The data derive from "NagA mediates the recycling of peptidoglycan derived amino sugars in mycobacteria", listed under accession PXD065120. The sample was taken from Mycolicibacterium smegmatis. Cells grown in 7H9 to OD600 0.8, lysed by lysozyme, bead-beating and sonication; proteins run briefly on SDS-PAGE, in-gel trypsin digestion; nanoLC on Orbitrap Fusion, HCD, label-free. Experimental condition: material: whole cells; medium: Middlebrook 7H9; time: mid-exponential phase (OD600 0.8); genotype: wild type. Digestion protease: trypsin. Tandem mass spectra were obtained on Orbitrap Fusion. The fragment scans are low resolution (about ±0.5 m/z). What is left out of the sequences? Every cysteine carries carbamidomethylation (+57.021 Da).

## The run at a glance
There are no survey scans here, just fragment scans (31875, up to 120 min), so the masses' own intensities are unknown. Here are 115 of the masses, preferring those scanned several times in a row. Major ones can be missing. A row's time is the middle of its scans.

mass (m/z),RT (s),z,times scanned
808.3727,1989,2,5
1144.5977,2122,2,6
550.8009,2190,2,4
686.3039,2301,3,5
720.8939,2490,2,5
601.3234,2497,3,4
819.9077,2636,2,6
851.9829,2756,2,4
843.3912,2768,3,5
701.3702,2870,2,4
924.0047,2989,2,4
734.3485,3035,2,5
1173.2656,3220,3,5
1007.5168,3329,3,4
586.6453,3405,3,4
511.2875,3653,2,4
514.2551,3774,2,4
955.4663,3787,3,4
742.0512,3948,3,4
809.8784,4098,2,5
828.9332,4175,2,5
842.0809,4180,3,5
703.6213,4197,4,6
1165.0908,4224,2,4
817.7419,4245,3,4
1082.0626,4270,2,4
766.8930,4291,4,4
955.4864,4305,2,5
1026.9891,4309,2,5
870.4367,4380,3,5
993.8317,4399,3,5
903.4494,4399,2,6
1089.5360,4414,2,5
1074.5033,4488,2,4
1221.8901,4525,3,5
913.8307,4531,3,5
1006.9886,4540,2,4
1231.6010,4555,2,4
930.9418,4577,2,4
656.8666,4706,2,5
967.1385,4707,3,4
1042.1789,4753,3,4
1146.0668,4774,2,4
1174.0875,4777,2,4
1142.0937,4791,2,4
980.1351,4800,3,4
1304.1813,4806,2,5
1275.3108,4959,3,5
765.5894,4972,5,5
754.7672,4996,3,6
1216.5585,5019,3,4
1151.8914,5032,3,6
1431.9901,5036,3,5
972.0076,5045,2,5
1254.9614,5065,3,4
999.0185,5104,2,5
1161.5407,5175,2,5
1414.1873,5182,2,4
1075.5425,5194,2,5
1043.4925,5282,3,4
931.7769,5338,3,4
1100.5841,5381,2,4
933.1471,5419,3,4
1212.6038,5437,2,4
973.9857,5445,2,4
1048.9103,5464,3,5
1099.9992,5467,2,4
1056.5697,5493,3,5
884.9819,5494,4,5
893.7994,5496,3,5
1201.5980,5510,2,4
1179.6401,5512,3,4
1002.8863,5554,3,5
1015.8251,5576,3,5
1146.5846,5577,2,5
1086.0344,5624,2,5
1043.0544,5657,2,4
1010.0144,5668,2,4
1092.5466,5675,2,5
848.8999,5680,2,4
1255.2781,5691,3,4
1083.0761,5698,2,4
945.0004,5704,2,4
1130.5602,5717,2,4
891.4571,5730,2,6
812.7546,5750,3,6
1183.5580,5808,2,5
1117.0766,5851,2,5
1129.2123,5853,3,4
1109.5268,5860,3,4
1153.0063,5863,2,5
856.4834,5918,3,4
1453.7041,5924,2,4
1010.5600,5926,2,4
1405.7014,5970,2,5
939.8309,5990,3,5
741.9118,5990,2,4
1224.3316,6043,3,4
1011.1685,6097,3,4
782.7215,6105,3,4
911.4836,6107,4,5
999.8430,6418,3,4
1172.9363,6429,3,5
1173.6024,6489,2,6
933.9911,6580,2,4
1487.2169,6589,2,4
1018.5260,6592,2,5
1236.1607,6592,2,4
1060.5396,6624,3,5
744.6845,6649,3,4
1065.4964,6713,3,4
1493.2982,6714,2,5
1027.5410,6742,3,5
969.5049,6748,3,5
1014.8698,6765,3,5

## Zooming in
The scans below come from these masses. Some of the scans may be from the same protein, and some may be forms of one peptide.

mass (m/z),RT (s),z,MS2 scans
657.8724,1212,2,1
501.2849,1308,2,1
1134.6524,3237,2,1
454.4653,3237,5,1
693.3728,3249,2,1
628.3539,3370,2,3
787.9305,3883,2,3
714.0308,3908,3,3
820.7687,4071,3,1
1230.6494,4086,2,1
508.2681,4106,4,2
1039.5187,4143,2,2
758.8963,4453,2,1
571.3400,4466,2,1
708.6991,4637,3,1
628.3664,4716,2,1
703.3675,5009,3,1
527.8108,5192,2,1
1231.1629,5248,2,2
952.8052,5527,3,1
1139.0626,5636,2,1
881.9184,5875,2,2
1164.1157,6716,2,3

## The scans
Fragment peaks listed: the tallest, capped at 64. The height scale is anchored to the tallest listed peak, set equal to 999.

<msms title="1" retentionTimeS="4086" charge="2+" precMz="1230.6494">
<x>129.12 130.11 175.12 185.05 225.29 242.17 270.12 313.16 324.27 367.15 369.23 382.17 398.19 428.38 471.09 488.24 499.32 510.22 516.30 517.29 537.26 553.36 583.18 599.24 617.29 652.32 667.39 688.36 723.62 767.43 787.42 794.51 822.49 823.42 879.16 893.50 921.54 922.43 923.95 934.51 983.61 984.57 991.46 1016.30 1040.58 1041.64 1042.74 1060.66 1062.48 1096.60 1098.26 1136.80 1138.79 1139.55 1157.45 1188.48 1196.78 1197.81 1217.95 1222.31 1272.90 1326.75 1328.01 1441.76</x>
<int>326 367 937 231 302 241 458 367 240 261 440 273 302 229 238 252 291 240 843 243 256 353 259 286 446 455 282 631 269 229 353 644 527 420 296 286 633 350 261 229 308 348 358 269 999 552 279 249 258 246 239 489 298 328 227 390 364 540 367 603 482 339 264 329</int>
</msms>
Peak labels: {"1040.58": "y10", "175.12": "y1", "516.30": "y4", "921.54": "b10", "688.36": "y6", "1041.64": "y10+i", "822.49": "b9", "270.12": "b3", "617.29": "y5", "1196.78": "y12", "787.42": "y7", "922.43": "b10+i", "1139.55": "y11", "983.61": "y9", "499.32": "y4-NH3", "893.50": "a10", "599.24": "y5-H2O or y12²⁺", "667.39": "b8-H2O", "1060.66": "y21²⁺", "517.29": "y4+i", "242.17": "a3"}
Possible peptides:
1) VAVAAGESHVVDEGVGPVVATPIMR (confident)
Source protein: Linear gramicidin synthetase subunit D (mps2, Q3L891)

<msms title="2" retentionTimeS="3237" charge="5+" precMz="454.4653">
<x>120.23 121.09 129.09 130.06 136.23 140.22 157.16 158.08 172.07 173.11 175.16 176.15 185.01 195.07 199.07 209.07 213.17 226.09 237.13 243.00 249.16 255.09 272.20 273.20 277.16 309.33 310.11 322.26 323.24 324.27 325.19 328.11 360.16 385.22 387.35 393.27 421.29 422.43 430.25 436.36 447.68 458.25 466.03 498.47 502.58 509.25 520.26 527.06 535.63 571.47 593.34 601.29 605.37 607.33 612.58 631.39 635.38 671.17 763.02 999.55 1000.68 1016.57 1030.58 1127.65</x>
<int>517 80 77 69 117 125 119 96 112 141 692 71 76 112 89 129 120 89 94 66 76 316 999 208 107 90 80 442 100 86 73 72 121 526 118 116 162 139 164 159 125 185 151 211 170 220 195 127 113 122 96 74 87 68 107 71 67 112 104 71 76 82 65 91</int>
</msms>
Peak labels: {"272.20": "y2", "175.16": "y1", "385.22": "y3", "120.23": "F immonium", "322.26": "b3", "255.09": "y2-NH3", "498.47": "y4", "421.29": "b4", "436.36": "b8²⁺", "447.68": "y13³⁺", "571.47": "y11²⁺", "157.16": "a2 or y1-H2O", "393.27": "a4", "671.17": "y13²⁺", "1127.65": "b11", "605.37": "b6", "999.55": "b10", "635.38": "y12²⁺"}
Possible peptides:
1) LAHVLAEHGAKPGATVAFLIPR (confident)
Source protein: Linear gramicidin synthetase subunit D (mps2, Q3L891)

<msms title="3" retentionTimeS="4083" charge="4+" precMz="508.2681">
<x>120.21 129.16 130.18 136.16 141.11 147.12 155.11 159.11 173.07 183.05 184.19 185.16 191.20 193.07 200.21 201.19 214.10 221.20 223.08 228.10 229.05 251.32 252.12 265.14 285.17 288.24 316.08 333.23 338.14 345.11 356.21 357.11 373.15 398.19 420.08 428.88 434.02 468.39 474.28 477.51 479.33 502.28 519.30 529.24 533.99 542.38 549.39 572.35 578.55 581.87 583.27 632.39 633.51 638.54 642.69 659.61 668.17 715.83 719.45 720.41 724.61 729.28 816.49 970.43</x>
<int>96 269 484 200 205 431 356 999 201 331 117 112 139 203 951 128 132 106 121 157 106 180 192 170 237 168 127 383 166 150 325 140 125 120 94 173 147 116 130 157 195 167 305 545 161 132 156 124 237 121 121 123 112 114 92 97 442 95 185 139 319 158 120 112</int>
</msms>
Peak labels: {"159.11": "W immonium", "200.21": "a2", "529.24": "y13³⁺", "668.17": "y11²⁺", "147.12": "y1", "333.23": "y2", "724.61": "y12²⁺", "519.30": "y3", "129.16": "y1-H2O", "719.45": "y5", "428.88": "y6²⁺", "502.28": "y3-NH3", "228.10": "b2", "542.38": "y8²⁺", "474.28": "b9²⁺", "632.39": "y4", "583.27": "b5", "970.43": "y7", "120.21": "F immonium"}
Possible peptides:
1) NLAFHLGGHINHSIWWK (confident)
Source protein: Superoxide dismutase [Mn] (sodA, A0R652)

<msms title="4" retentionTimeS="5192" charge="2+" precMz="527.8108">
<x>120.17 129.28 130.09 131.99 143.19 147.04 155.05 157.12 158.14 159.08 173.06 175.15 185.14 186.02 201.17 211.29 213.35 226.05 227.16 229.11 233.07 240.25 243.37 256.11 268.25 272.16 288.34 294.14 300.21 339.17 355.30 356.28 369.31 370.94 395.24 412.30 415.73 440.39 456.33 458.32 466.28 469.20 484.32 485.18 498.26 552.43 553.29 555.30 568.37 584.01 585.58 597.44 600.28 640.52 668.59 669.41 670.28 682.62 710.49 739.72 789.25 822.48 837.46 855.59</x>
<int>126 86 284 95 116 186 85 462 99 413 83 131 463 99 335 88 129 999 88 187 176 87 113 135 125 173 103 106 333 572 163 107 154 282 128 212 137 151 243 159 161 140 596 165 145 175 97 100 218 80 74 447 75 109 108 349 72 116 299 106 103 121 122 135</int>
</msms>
Peak labels: {"484.32": "b5", "185.14": "b2", "157.12": "a2", "597.44": "b6", "233.07": "y2", "485.18": "b5+i", "466.28": "b5-H2O", "458.32": "y4", "256.11": "b3", "120.17": "y1", "822.48": "b8"}
Possible peptides:
1) LAAEVIPQLT (confident)
Source protein: Luciferase-like domain-containing protein (MSMEG_1475, A0QSG9)

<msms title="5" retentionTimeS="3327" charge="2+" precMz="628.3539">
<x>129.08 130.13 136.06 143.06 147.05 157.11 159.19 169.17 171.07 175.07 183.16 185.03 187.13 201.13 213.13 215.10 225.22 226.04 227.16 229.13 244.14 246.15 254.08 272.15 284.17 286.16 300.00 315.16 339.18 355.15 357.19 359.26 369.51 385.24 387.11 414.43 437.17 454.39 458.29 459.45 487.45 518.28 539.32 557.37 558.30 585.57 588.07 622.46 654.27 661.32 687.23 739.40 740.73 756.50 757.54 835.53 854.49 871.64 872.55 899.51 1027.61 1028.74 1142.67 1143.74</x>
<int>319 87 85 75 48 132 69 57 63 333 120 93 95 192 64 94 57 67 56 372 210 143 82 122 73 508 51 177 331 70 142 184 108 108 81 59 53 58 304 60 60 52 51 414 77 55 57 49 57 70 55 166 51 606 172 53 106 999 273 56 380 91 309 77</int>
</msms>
Peak labels: {"871.64": "y8", "756.50": "y7", "286.16": "b3", "557.37": "y5", "1027.61": "y10", "229.13": "b2", "175.07": "y1", "1142.67": "y11", "458.29": "y4", "872.55": "y8+i", "201.13": "a2", "359.26": "y3", "757.54": "y7+i", "739.40": "y7-NH3", "246.15": "y2", "357.19": "a4", "157.11": "y1-H2O", "385.24": "b4", "854.49": "y8-NH3", "1028.74": "y10+i", "1143.74": "y11+i", "558.30": "y5+i", "459.45": "y4+i", "539.32": "y5-H2O"}
Possible peptides:
1) LDGVDQAVVIAR (confident)
Source protein: Linear gramicidin synthetase subunit D (mps2, Q3L891)

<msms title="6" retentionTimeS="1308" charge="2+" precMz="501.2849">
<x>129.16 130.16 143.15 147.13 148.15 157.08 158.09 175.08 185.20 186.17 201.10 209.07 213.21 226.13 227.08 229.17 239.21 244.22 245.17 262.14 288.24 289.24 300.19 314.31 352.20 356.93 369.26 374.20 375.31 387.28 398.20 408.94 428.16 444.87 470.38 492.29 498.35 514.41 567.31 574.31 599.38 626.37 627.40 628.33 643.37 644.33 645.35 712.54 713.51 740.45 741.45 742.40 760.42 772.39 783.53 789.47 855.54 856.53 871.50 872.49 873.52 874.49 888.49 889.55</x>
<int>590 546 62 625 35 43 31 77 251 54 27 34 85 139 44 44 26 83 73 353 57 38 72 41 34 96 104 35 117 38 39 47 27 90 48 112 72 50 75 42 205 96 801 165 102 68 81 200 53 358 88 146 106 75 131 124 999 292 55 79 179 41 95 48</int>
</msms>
Peak labels: {"855.54": "b7", "627.40": "b5", "147.13": "y1", "129.16": "y1-H2O", "740.45": "b6", "262.14": "y2", "856.53": "b7+i", "185.20": "a2", "599.38": "a5", "628.33": "b5+i", "789.47": "y6", "375.31": "y3", "492.29": "p-H2O²⁺", "369.26": "b3", "888.49": "y7", "444.87": "y7²⁺", "741.45": "b6+i", "213.21": "b2", "772.39": "y6-NH3", "498.35": "b4", "871.50": "y7-NH3", "889.55": "y7+i", "352.20": "b3-NH3"}
Possible peptides:
1) IVREELDK (confident)
Source protein: Luciferase-like domain-containing protein (MSMEG_1475, A0QSG9)

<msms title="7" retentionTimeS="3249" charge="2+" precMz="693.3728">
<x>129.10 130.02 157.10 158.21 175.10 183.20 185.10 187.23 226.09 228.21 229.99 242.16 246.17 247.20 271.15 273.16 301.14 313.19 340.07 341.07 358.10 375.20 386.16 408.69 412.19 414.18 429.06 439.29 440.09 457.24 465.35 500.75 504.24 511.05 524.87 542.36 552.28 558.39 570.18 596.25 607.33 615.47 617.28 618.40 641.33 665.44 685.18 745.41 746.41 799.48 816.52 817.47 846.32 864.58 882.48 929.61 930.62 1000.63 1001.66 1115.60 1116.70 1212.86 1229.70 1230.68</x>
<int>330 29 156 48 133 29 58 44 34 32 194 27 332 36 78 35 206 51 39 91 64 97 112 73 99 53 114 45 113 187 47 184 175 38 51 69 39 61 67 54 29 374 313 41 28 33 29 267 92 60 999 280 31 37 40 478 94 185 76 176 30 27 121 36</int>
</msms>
Peak labels: {"816.52": "y7", "929.61": "y8", "615.47": "y11²⁺", "246.17": "y2", "129.10": "a2", "617.28": "y5", "817.47": "y7+i", "745.41": "y6", "457.24": "b5", "1000.63": "y9", "500.75": "y9²⁺", "1115.60": "y10", "504.24": "y4", "157.10": "b2", "175.10": "y1", "1229.70": "y11", "440.09": "b5-NH3", "386.16": "b4", "375.20": "y3", "930.62": "y8+i", "746.41": "y6+i", "271.15": "b3", "1001.66": "y9+i", "408.69": "y7²⁺", "542.36": "a6", "570.18": "b6", "558.39": "y10²⁺", "799.48": "y7-NH3", "465.35": "y8²⁺", "439.29": "b5-H2O", "618.40": "y5+i", "882.48": "b9", "552.28": "b6-H2O", "864.58": "b9-H2O", "1230.68": "y11+i", "228.21": "y2-H2O", "1116.70": "y10+i", "641.33": "b7"}
Possible peptides:
1) GVNDAIAKLEEAR (confident)
Source protein: Superoxide dismutase [Mn] (sodA, A0R652)

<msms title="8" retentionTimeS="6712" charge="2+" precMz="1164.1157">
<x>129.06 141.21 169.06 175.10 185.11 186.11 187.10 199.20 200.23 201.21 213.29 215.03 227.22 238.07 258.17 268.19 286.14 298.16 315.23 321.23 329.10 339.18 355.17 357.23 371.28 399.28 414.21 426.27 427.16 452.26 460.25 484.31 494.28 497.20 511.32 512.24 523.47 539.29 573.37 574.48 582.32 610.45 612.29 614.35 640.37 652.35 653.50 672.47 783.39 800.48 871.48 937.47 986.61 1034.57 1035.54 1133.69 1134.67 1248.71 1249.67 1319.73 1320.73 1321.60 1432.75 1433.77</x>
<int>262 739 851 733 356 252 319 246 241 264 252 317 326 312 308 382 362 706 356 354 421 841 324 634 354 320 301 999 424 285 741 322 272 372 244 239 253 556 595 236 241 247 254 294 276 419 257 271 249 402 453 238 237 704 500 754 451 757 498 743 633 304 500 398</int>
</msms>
Peak labels: {"426.27": "a5", "169.06": "b2", "339.18": "b4-H2O", "1248.71": "y11", "1133.69": "y10", "1319.73": "y12", "460.25": "y4", "141.21": "a2", "175.10": "y1", "1034.57": "y9", "357.23": "b4", "1320.73": "y12+i", "573.37": "y5", "1432.75": "y13", "1035.54": "y9+i", "1249.67": "y11+i", "871.48": "y8", "1134.67": "y10+i", "800.48": "y7", "1433.77": "y13+i", "238.07": "b3-H2O", "672.47": "y6", "783.39": "y7-NH3", "937.47": "y17²⁺", "574.48": "y5+i"}
Possible peptides:
1) APSTPAEQILADVYAQVLGVER (confident)
Source protein: Linear gramicidin synthetase subunit D (mps2, Q3L891)

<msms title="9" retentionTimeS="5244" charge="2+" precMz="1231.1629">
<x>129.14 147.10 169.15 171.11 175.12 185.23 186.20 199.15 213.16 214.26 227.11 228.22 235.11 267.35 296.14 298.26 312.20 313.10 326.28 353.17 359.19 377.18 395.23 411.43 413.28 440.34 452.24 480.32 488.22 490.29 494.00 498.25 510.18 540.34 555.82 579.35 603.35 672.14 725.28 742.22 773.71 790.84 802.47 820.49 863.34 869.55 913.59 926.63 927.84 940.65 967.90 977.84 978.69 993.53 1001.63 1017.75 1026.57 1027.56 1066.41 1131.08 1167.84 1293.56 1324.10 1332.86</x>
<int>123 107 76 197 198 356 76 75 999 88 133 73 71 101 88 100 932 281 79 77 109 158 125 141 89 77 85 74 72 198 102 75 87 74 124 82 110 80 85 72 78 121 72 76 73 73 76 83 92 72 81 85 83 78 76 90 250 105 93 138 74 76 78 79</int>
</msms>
Peak labels: {"213.16": "b2", "312.20": "b3", "185.23": "a2", "490.29": "y4 or b5-H2O", "377.18": "y3", "411.43": "b4", "129.14": "y1-H2O", "603.35": "y5", "359.19": "y3-H2O", "147.10": "y1", "1293.56": "y11-NH3", "480.32": "a5", "869.55": "y16²⁺"}
Possible peptides:
1) LVVVPESVGSSPDDLHNLLITEK (probable)
Source protein: Linear gramicidin synthetase subunit D (mps2, Q3L891)

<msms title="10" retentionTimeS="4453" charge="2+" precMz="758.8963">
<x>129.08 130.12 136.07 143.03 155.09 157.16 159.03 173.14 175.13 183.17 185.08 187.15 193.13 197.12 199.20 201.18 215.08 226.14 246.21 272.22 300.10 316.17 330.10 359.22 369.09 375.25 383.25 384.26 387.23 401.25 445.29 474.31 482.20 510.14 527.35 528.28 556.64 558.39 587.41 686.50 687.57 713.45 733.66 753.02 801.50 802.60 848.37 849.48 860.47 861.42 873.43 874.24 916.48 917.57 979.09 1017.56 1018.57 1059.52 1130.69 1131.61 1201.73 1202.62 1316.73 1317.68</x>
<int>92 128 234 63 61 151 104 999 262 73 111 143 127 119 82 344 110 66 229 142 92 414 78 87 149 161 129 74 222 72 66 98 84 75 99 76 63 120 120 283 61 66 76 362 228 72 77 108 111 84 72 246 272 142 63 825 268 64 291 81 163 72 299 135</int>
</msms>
Peak labels: {"173.14": "a2", "1017.56": "y9", "316.17": "b3", "201.18": "b2", "1316.73": "y12", "1130.69": "y10", "686.50": "y6", "916.48": "y8", "1018.57": "y9+i", "175.13": "y1", "246.21": "y2", "801.50": "y7", "387.23": "b4", "1201.73": "y11", "375.25": "y3", "157.16": "y1-H2O", "917.57": "y8+i", "1317.68": "y12+i", "587.41": "y5", "474.31": "y4", "359.22": "a4", "1131.61": "y10+i", "183.17": "b2-H2O", "802.60": "y7+i", "401.25": "y7²⁺", "1202.62": "y11+i", "687.57": "y6+i"}
Possible peptides:
1) TVDALTDDVLVEAR (confident)
Source protein: Linear gramicidin synthetase subunit D (mps2, Q3L891)

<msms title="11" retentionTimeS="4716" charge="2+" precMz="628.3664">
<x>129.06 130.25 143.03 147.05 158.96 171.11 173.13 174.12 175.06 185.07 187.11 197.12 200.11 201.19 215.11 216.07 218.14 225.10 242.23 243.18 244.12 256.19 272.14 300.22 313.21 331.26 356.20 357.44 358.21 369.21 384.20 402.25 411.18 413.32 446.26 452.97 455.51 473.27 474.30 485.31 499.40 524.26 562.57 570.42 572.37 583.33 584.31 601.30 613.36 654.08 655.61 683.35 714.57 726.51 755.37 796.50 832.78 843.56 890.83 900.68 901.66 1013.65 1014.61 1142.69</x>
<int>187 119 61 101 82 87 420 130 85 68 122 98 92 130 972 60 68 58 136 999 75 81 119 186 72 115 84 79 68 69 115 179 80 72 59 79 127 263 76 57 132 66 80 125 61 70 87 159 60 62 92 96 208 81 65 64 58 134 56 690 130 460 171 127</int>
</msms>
Peak labels: {"243.18": "b2", "215.11": "a2", "900.68": "y9", "1013.65": "y10", "473.27": "y5", "714.57": "y7", "129.06": "y1-H2O", "402.25": "y4", "1014.61": "y10+i", "601.30": "y6", "843.56": "y8", "901.66": "y9+i", "201.19": "y2-NH3", "1142.69": "y11", "331.26": "y3", "147.05": "y1", "200.11": "y2-H2O", "356.20": "b3", "474.30": "y5+i", "313.21": "y3-H2O", "413.32": "b4", "583.33": "y6-H2O", "218.14": "y2", "524.26": "b5-H2O", "225.10": "b2-H2O"}
Possible peptides:
1) IELGEIQAALAK (confident)
Source protein: Linear gramicidin synthetase subunit D (mps2, Q3L891)

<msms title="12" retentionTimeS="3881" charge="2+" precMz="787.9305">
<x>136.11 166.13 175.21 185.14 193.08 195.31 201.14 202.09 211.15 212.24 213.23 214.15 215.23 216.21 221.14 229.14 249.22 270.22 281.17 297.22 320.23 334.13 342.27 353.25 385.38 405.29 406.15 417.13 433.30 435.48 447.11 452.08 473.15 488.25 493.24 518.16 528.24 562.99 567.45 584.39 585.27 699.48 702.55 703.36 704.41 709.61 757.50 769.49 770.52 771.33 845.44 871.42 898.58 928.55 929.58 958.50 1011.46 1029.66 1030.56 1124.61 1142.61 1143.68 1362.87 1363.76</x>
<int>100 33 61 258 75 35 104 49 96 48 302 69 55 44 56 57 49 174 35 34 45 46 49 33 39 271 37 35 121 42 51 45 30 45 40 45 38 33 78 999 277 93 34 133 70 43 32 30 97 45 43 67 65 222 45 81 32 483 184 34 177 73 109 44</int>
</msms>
Peak labels: {"584.39": "y5", "1029.66": "y10", "213.23": "b2", "585.27": "y5+i", "405.29": "a4", "185.14": "a2", "928.55": "y9", "1030.56": "y10+i", "1142.61": "y11", "270.22": "b3", "433.30": "b4", "1362.87": "y13", "136.11": "Y immonium", "770.52": "y7", "699.48": "y6", "567.45": "y5-NH3", "1143.68": "y11+i", "704.41": "b7", "871.42": "y8", "175.21": "y1", "929.58": "y9+i", "771.33": "y7+i", "1363.76": "y13+i", "195.31": "b2-H2O", "1124.61": "y11-H2O"}
Possible peptides:
1) LVGYITGTADPAQLR (confident)
Source protein: Linear gramicidin synthetase subunit D (mps2, Q3L891)

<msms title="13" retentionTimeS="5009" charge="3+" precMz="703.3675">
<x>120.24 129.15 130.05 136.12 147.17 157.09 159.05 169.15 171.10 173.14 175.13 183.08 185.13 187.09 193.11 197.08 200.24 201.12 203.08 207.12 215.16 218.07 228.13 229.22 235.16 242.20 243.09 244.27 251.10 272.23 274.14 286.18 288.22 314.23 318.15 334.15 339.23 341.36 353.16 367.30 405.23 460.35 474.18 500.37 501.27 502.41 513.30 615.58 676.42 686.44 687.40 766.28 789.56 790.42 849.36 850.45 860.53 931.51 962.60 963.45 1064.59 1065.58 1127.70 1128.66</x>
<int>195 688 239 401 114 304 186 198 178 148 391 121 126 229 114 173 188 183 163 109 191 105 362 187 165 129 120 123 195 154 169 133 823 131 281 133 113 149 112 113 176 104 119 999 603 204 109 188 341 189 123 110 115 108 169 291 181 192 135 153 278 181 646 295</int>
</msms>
Peak labels: {"288.22": "y2", "1127.70": "y11", "175.13": "y1", "676.42": "y6", "157.09": "y1-H2O", "1128.66": "y11+i", "318.15": "b3", "120.24": "F immonium", "931.51": "y9", "860.53": "y8", "171.10": "b2", "963.45": "b9-H2O", "474.18": "y4", "789.56": "y7"}
Possible peptides:
1) IGFMMSDAKPVAALTTADLR (confident)
Source protein: Linear gramicidin synthetase subunit D (mps2, Q3L891)

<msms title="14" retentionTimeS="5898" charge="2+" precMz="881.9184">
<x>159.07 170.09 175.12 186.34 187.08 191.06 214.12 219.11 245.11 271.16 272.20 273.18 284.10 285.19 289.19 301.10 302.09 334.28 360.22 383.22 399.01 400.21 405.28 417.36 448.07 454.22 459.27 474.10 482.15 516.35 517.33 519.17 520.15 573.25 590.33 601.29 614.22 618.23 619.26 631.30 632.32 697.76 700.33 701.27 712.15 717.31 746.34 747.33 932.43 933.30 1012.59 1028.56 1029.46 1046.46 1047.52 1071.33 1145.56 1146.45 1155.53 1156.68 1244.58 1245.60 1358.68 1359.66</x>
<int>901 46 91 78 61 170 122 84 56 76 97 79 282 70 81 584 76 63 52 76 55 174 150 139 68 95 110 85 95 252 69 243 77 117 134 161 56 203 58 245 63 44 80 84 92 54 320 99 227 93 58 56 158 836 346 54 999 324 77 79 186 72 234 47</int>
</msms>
Peak labels: {"1145.56": "y9", "159.07": "W immonium", "1046.46": "y8", "1047.52": "y8+i", "1146.45": "y9+i", "746.34": "y6", "516.35": "y4", "631.30": "y5", "519.17": "b4", "1358.68": "y11", "932.43": "y7", "618.23": "b5", "1244.58": "y10", "400.21": "y3-NH3", "191.06": "a2", "601.29": "b5-NH3", "1029.46": "y8-NH3", "405.28": "b3", "417.36": "y3", "590.33": "a5", "573.25": "y9²⁺", "747.33": "y6+i", "272.20": "y2-NH3", "933.30": "y7+i", "175.12": "y1", "219.11": "b2", "289.19": "y2", "700.33": "b6-NH3", "520.15": "b4+i", "271.16": "y2-H2O", "1245.60": "y10+i", "517.33": "y4+i", "632.32": "y5+i", "619.26": "b5+i", "1028.56": "y8-H2O", "717.31": "b6", "1359.66": "y11+i"}
Possible peptides:
1) AFWNVVNWDDVQNR (confident)
Source protein: Superoxide dismutase [Mn] (sodA, A0R652)

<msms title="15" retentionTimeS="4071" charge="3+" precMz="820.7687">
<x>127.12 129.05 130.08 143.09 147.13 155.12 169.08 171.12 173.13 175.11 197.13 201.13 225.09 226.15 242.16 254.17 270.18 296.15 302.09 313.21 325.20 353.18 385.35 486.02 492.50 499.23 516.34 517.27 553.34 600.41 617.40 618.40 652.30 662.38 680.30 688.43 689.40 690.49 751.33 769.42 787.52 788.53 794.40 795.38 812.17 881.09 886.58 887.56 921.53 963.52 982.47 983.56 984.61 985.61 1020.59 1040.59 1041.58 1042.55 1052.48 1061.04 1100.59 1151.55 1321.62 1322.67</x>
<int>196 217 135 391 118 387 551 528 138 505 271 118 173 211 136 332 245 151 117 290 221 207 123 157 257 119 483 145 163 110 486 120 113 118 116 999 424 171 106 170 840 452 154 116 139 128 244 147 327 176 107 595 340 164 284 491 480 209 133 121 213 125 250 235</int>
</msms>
The same neutral mass as scan 1, in a different charge state and at about the same time. Recurring here: that scan's y1, y4, y5, y6, y7, y9, y10 and y21²⁺.
Peak labels: {"688.43": "y6", "787.52": "y7", "983.56": "y9", "171.12": "b2", "175.11": "y1", "1040.59": "y10", "617.40": "y5", "516.34": "y4", "788.53": "y7+i", "689.40": "y6+i", "143.09": "a2", "984.61": "y9+i", "921.53": "b10", "313.21": "a4", "1020.59": "b11", "492.50": "y9²⁺", "1321.62": "b14", "270.18": "b3", "886.58": "y8", "1322.67": "b14+i", "769.42": "y7-H2O", "887.56": "y8+i", "517.27": "y4+i", "242.16": "a3", "1061.04": "y21²⁺", "618.40": "y5+i"}
Possible peptides:
1) VAVAAGESHVVDEGVGPVVATPIMR (confident)
Source protein: Linear gramicidin synthetase subunit D (mps2, Q3L891)

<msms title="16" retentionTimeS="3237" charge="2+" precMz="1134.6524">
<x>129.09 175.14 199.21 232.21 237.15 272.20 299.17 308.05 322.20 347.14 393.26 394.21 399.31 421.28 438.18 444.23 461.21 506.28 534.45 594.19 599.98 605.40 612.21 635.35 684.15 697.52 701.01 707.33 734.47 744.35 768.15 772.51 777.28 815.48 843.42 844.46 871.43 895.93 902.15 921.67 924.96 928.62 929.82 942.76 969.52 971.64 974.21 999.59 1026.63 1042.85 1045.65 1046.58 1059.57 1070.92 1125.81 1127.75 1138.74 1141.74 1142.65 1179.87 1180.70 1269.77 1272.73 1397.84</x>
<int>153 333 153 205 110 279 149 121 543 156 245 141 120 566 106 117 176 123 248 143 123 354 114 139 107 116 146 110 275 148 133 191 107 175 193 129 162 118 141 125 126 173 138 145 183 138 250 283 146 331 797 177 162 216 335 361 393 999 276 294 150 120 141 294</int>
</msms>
The same neutral mass as scan 2, in a different charge state and at about the same time. The peaks in common include scan 2's b3, b4, b6, b10, b11, y1, y2 and y12²⁺.
Peak labels: {"1141.74": "y11", "421.28": "b4", "322.20": "b3", "1127.75": "b11", "605.40": "b6", "1125.81": "p-H2O²⁺", "175.14": "y1", "1042.85": "y20²⁺", "1397.84": "y14", "999.59": "b10", "272.20": "y2", "1142.65": "y11+i", "734.47": "b7", "974.21": "y19²⁺", "534.45": "b5", "393.26": "a4", "843.42": "a8", "815.48": "y7", "928.62": "b9", "871.43": "b8", "1026.63": "y10-H2O", "635.35": "y12²⁺", "971.64": "a10", "768.15": "y15²⁺ or b16-H2O²⁺", "506.28": "a5", "1269.77": "y12"}
Possible peptides:
1) LAHVLAEHGAKPGATVAFLIPR (confident)
Source protein: Linear gramicidin synthetase subunit D (mps2, Q3L891)

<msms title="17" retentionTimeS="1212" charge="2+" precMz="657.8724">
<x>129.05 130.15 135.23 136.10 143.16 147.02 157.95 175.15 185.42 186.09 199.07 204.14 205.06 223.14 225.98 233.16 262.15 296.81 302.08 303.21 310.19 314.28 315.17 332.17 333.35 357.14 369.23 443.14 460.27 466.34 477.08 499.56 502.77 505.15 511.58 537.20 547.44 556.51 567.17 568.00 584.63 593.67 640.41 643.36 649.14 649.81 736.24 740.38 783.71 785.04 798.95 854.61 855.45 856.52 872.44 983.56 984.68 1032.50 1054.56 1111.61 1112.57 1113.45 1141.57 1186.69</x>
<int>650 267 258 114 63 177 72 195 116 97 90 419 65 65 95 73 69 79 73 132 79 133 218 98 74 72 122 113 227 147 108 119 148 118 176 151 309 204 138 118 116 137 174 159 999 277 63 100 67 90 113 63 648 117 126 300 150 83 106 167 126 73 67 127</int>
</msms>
Relative to scan 6, the neutral mass is about 313.17 Da heavier. Shared peaks include scan 6's b3, b6, b7 and y1.
Peak labels: {"649.14": "p-H2O²⁺", "129.05": "y1-H2O", "855.45": "b7", "204.14": "y2", "547.44": "b9-H2O²⁺", "983.56": "b8", "460.27": "y4", "315.17": "y3-NH3", "556.51": "b9²⁺", "147.02": "y1", "1111.61": "b9", "984.68": "b8+i", "314.28": "b5²⁺ or y3-H2O", "1112.57": "b9+i", "369.23": "b3", "856.52": "b7+i", "740.38": "b6", "332.17": "y3", "186.09": "y2-H2O"}
Possible peptides:
1) IVREELDKQGK (confident)
Source protein: Luciferase-like domain-containing protein (MSMEG_1475, A0QSG9)

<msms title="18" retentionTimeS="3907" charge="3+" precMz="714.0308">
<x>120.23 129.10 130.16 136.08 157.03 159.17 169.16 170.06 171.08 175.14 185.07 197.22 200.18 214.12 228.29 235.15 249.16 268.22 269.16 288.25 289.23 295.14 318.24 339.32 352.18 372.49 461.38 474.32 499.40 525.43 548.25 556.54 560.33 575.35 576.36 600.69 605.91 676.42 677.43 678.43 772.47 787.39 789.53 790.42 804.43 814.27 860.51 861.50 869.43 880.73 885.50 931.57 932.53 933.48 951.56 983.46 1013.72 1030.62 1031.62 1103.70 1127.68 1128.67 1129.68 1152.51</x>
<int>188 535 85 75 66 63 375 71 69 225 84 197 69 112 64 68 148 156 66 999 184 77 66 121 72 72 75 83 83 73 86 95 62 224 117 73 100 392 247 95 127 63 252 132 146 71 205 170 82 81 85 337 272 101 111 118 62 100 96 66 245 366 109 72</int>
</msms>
Relative to scan 13, this peptide measures about 31.99 Da heavier. Shared peaks include scan 13's y1, y2, y4, y6, y7, y8, y9 and y11.
Peak labels: {"288.25": "y2", "676.42": "y6", "931.57": "y9", "789.53": "y7", "1127.68": "y11", "175.14": "y1", "575.35": "y5", "860.51": "y8", "120.23": "F immonium", "790.42": "y7+i", "772.47": "y7-NH3", "983.46": "b19²⁺", "1030.62": "y10", "885.50": "b8", "474.32": "y4", "869.43": "b17²⁺", "814.27": "b7", "318.24": "b3"}
Possible peptides:
1) IGFM[Oxidation]M[Oxidation]SDAKPVAALTTADLR (confident)
Source protein: Linear gramicidin synthetase subunit D (mps2, Q3L891)

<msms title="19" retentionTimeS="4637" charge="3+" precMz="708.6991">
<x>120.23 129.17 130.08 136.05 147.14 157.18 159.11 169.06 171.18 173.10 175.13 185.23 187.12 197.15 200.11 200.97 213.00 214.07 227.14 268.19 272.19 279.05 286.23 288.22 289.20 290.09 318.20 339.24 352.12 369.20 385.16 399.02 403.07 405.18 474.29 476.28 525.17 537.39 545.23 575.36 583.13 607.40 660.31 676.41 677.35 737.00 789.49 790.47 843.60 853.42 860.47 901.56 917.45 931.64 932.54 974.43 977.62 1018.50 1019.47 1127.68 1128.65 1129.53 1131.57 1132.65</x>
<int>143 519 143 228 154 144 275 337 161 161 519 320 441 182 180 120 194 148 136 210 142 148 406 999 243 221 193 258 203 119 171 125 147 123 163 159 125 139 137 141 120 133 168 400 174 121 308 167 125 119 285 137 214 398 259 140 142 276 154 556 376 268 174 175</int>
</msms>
Compared with scan 18, this peptide measures about 16.00 Da lighter. Recurring here: that scan's y2, y4, y5, y6, y7, y8, y9 and y11.
Peak labels: {"288.22": "y2", "1127.68": "y11", "175.13": "y1", "676.41": "y6", "931.64": "y9", "1128.65": "y11+i", "789.49": "y7", "860.47": "y8", "932.54": "y9+i", "318.20": "b3", "677.35": "y6+i", "790.47": "y7+i", "474.29": "y4", "171.18": "b2", "157.18": "y1-H2O", "120.23": "F immonium", "977.62": "y18²⁺", "575.36": "y5"}
Possible peptides:
1) IGFMM[Oxidation]SDAKPVAALTTADLR (possible)
2) IGFM[Oxidation]MSDAKPVAALTTADLR (possible)
Source protein: Linear gramicidin synthetase subunit D (mps2, Q3L891)

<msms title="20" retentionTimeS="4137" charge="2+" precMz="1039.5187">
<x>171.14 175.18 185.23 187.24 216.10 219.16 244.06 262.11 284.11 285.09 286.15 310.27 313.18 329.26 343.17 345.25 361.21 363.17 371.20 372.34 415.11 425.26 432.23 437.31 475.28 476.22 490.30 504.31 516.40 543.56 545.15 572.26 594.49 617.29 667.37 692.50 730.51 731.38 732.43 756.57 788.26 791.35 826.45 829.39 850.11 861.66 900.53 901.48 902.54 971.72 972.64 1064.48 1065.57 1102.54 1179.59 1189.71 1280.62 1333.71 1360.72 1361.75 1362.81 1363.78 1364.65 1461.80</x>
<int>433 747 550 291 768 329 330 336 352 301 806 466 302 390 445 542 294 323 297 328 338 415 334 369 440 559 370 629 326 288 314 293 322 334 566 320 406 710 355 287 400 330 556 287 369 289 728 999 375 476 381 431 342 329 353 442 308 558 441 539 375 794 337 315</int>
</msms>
Peak labels: {"286.15": "b3", "175.18": "y1", "900.53": "y8", "731.38": "y15²⁺", "504.31": "b5", "667.37": "y13²⁺", "1333.71": "y13", "345.25": "y3", "1189.71": "y11", "171.14": "b2", "617.29": "b6", "1102.54": "y10", "692.50": "y6", "1461.80": "y15", "861.66": "y17²⁺", "829.39": "y7"}
Possible peptides:
1) LGDAFLGAGSSTTAHFAEAVR (confident)
Source protein: Luciferase-like domain-containing protein (MSMEG_1475, A0QSG9)

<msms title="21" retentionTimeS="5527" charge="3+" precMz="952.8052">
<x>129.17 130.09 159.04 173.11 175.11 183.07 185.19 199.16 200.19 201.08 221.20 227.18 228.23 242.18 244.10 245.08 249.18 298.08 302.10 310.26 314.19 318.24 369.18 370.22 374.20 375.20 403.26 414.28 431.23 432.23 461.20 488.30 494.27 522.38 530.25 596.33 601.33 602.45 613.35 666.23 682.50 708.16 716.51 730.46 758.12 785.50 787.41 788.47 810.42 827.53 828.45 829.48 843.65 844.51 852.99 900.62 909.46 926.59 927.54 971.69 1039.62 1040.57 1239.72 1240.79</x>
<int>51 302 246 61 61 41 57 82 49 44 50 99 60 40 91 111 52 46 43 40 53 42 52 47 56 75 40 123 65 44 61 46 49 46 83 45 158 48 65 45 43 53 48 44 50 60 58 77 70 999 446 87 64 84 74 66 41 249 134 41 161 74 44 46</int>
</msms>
Peak labels: {"827.53": "y9", "828.45": "y9+i", "926.59": "y10", "159.04": "W immonium", "1039.62": "y11", "601.33": "y7", "927.54": "y10+i", "414.28": "y9²⁺", "530.25": "y6", "1040.57": "y11+i", "852.99": "b14²⁺", "810.42": "y9-NH3", "613.35": "b5", "175.11": "y1", "185.19": "b3²⁺", "602.45": "y7+i", "596.33": "b5-NH3", "730.46": "y8", "1239.72": "y13", "242.18": "a2"}
Possible peptides:
1) LRVEDTQEDTDEWSLLVPEAGAVGAR (confident)
Source protein: Linear gramicidin synthetase subunit D (mps2, Q3L891)

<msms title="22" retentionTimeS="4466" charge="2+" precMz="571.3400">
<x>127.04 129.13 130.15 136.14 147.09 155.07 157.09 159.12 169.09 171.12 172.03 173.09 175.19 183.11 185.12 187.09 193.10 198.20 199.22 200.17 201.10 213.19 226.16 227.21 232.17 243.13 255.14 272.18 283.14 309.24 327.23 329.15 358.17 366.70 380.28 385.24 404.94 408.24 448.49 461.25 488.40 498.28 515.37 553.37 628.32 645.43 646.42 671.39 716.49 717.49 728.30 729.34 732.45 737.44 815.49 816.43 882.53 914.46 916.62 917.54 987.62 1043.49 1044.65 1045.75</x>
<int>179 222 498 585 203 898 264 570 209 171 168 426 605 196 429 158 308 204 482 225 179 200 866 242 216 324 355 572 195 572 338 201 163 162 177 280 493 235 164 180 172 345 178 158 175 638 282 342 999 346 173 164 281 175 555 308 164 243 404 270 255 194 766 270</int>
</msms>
Compared with scan 2, the neutral mass is about 1126.62 Da lighter. Shared peaks include that scan's y1, y2, y3 and y4.
Peak labels: {"716.49": "y6", "155.07": "b2", "226.16": "b3", "1044.65": "y10", "645.43": "y5", "175.19": "y1", "272.18": "y2", "309.24": "b4-H2O", "815.49": "y7", "916.62": "y8", "717.49": "y6+i", "498.28": "y4", "327.23": "b4", "816.43": "y7+i", "646.42": "y5+i", "385.24": "y3", "917.54": "y8+i", "1045.75": "y10+i", "157.09": "y1-H2O", "987.62": "y9", "408.24": "b5-H2O or y7²⁺", "198.20": "a3", "127.04": "a2"}
Possible peptides:
1) PGATVAFLIPR (confident)
Source protein: Linear gramicidin synthetase subunit D (mps2, Q3L891)

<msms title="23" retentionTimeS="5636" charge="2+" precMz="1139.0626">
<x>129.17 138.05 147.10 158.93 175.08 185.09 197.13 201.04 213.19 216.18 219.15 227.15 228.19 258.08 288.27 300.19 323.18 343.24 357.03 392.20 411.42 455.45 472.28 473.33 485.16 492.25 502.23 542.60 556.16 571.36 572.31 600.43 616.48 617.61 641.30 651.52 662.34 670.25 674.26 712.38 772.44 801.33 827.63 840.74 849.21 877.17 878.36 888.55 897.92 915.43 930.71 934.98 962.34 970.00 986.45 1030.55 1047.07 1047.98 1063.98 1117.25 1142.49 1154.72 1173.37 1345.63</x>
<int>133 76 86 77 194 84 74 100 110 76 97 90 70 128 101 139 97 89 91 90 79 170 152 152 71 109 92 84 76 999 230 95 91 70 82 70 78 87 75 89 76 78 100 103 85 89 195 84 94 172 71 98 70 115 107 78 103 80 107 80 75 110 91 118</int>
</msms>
Peak labels: {"571.36": "y5", "878.36": "b7", "175.08": "y1", "472.28": "b4", "986.45": "y9-NH3", "600.43": "b5", "357.03": "b3", "227.15": "b2-NH3", "888.55": "y8", "216.18": "a2"}
Possible peptides:
1) SRLDQYDLAVIDMADPAIDR (probable)
Source protein: Linear gramicidin synthetase subunit D (mps2, Q3L891)

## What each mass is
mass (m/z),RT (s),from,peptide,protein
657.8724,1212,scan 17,IVREELDKQGK,Luciferase-like domain-containing protein (A0QSG9)
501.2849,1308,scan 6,IVREELDK,Luciferase-like domain-containing protein (A0QSG9)
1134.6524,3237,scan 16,LAHVLAEHGAKPGATVAFLIPR,mps2
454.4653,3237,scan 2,LAHVLAEHGAKPGATVAFLIPR,mps2
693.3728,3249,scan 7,GVNDAIAKLEEAR,sodA
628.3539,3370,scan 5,LDGVDQAVVIAR,mps2
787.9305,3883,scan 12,LVGYITGTADPAQLR,mps2
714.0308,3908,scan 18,IGFM[Oxidation]M[Oxidation]SDAKPVAALTTADLR,mps2
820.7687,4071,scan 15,VAVAAGESHVVDEGVGPVVATPIMR,mps2
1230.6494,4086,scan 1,VAVAAGESHVVDEGVGPVVATPIMR,mps2
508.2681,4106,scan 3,NLAFHLGGHINHSIWWK,sodA
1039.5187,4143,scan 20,LGDAFLGAGSSTTAHFAEAVR,Luciferase-like domain-containing protein (A0QSG9)
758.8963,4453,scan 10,TVDALTDDVLVEAR,mps2
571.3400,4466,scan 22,PGATVAFLIPR,mps2
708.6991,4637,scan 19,IGFMM[Oxidation]SDAKPVAALTTADLR (site uncertain),mps2
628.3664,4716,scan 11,IELGEIQAALAK,mps2
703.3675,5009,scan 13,IGFMMSDAKPVAALTTADLR,mps2
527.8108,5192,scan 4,LAAEVIPQLT,Luciferase-like domain-containing protein (A0QSG9)
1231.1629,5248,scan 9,LVVVPESVGSSPDDLHNLLITEK,mps2
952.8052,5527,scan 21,LRVEDTQEDTDEWSLLVPEAGAVGAR,mps2
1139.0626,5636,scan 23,SRLDQYDLAVIDMADPAIDR,mps2
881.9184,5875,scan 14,AFWNVVNWDDVQNR,sodA
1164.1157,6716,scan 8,APSTPAEQILADVYAQVLGVER,mps2

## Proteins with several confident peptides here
- Scans 1, 2, 5, 8, 9, 10, 11, 12, 13, 15, 16, 18, 19, 21, 22 and 23: 12 peptides of Linear gramicidin synthetase subunit D (mps2, Q3L891). These scans cover residues 79-100, 130-169, 250-272, 438-461, 470-484, 533-554, 602-626, 671-696 and 701-714 of its 2559 residues.
- Scans 3, 7 and 14: 3 peptides of Superoxide dismutase [Mn] (sodA, A0R652). These scans cover residues 39-51, 65-81 and 180-193 of its 207 residues.
- Scans 4, 6, 17 and 20: 4 peptides of Luciferase-like domain-containing protein (MSMEG_1475, A0QSG9). These scans cover residues 200-231 and 317-326 of its 326 residues.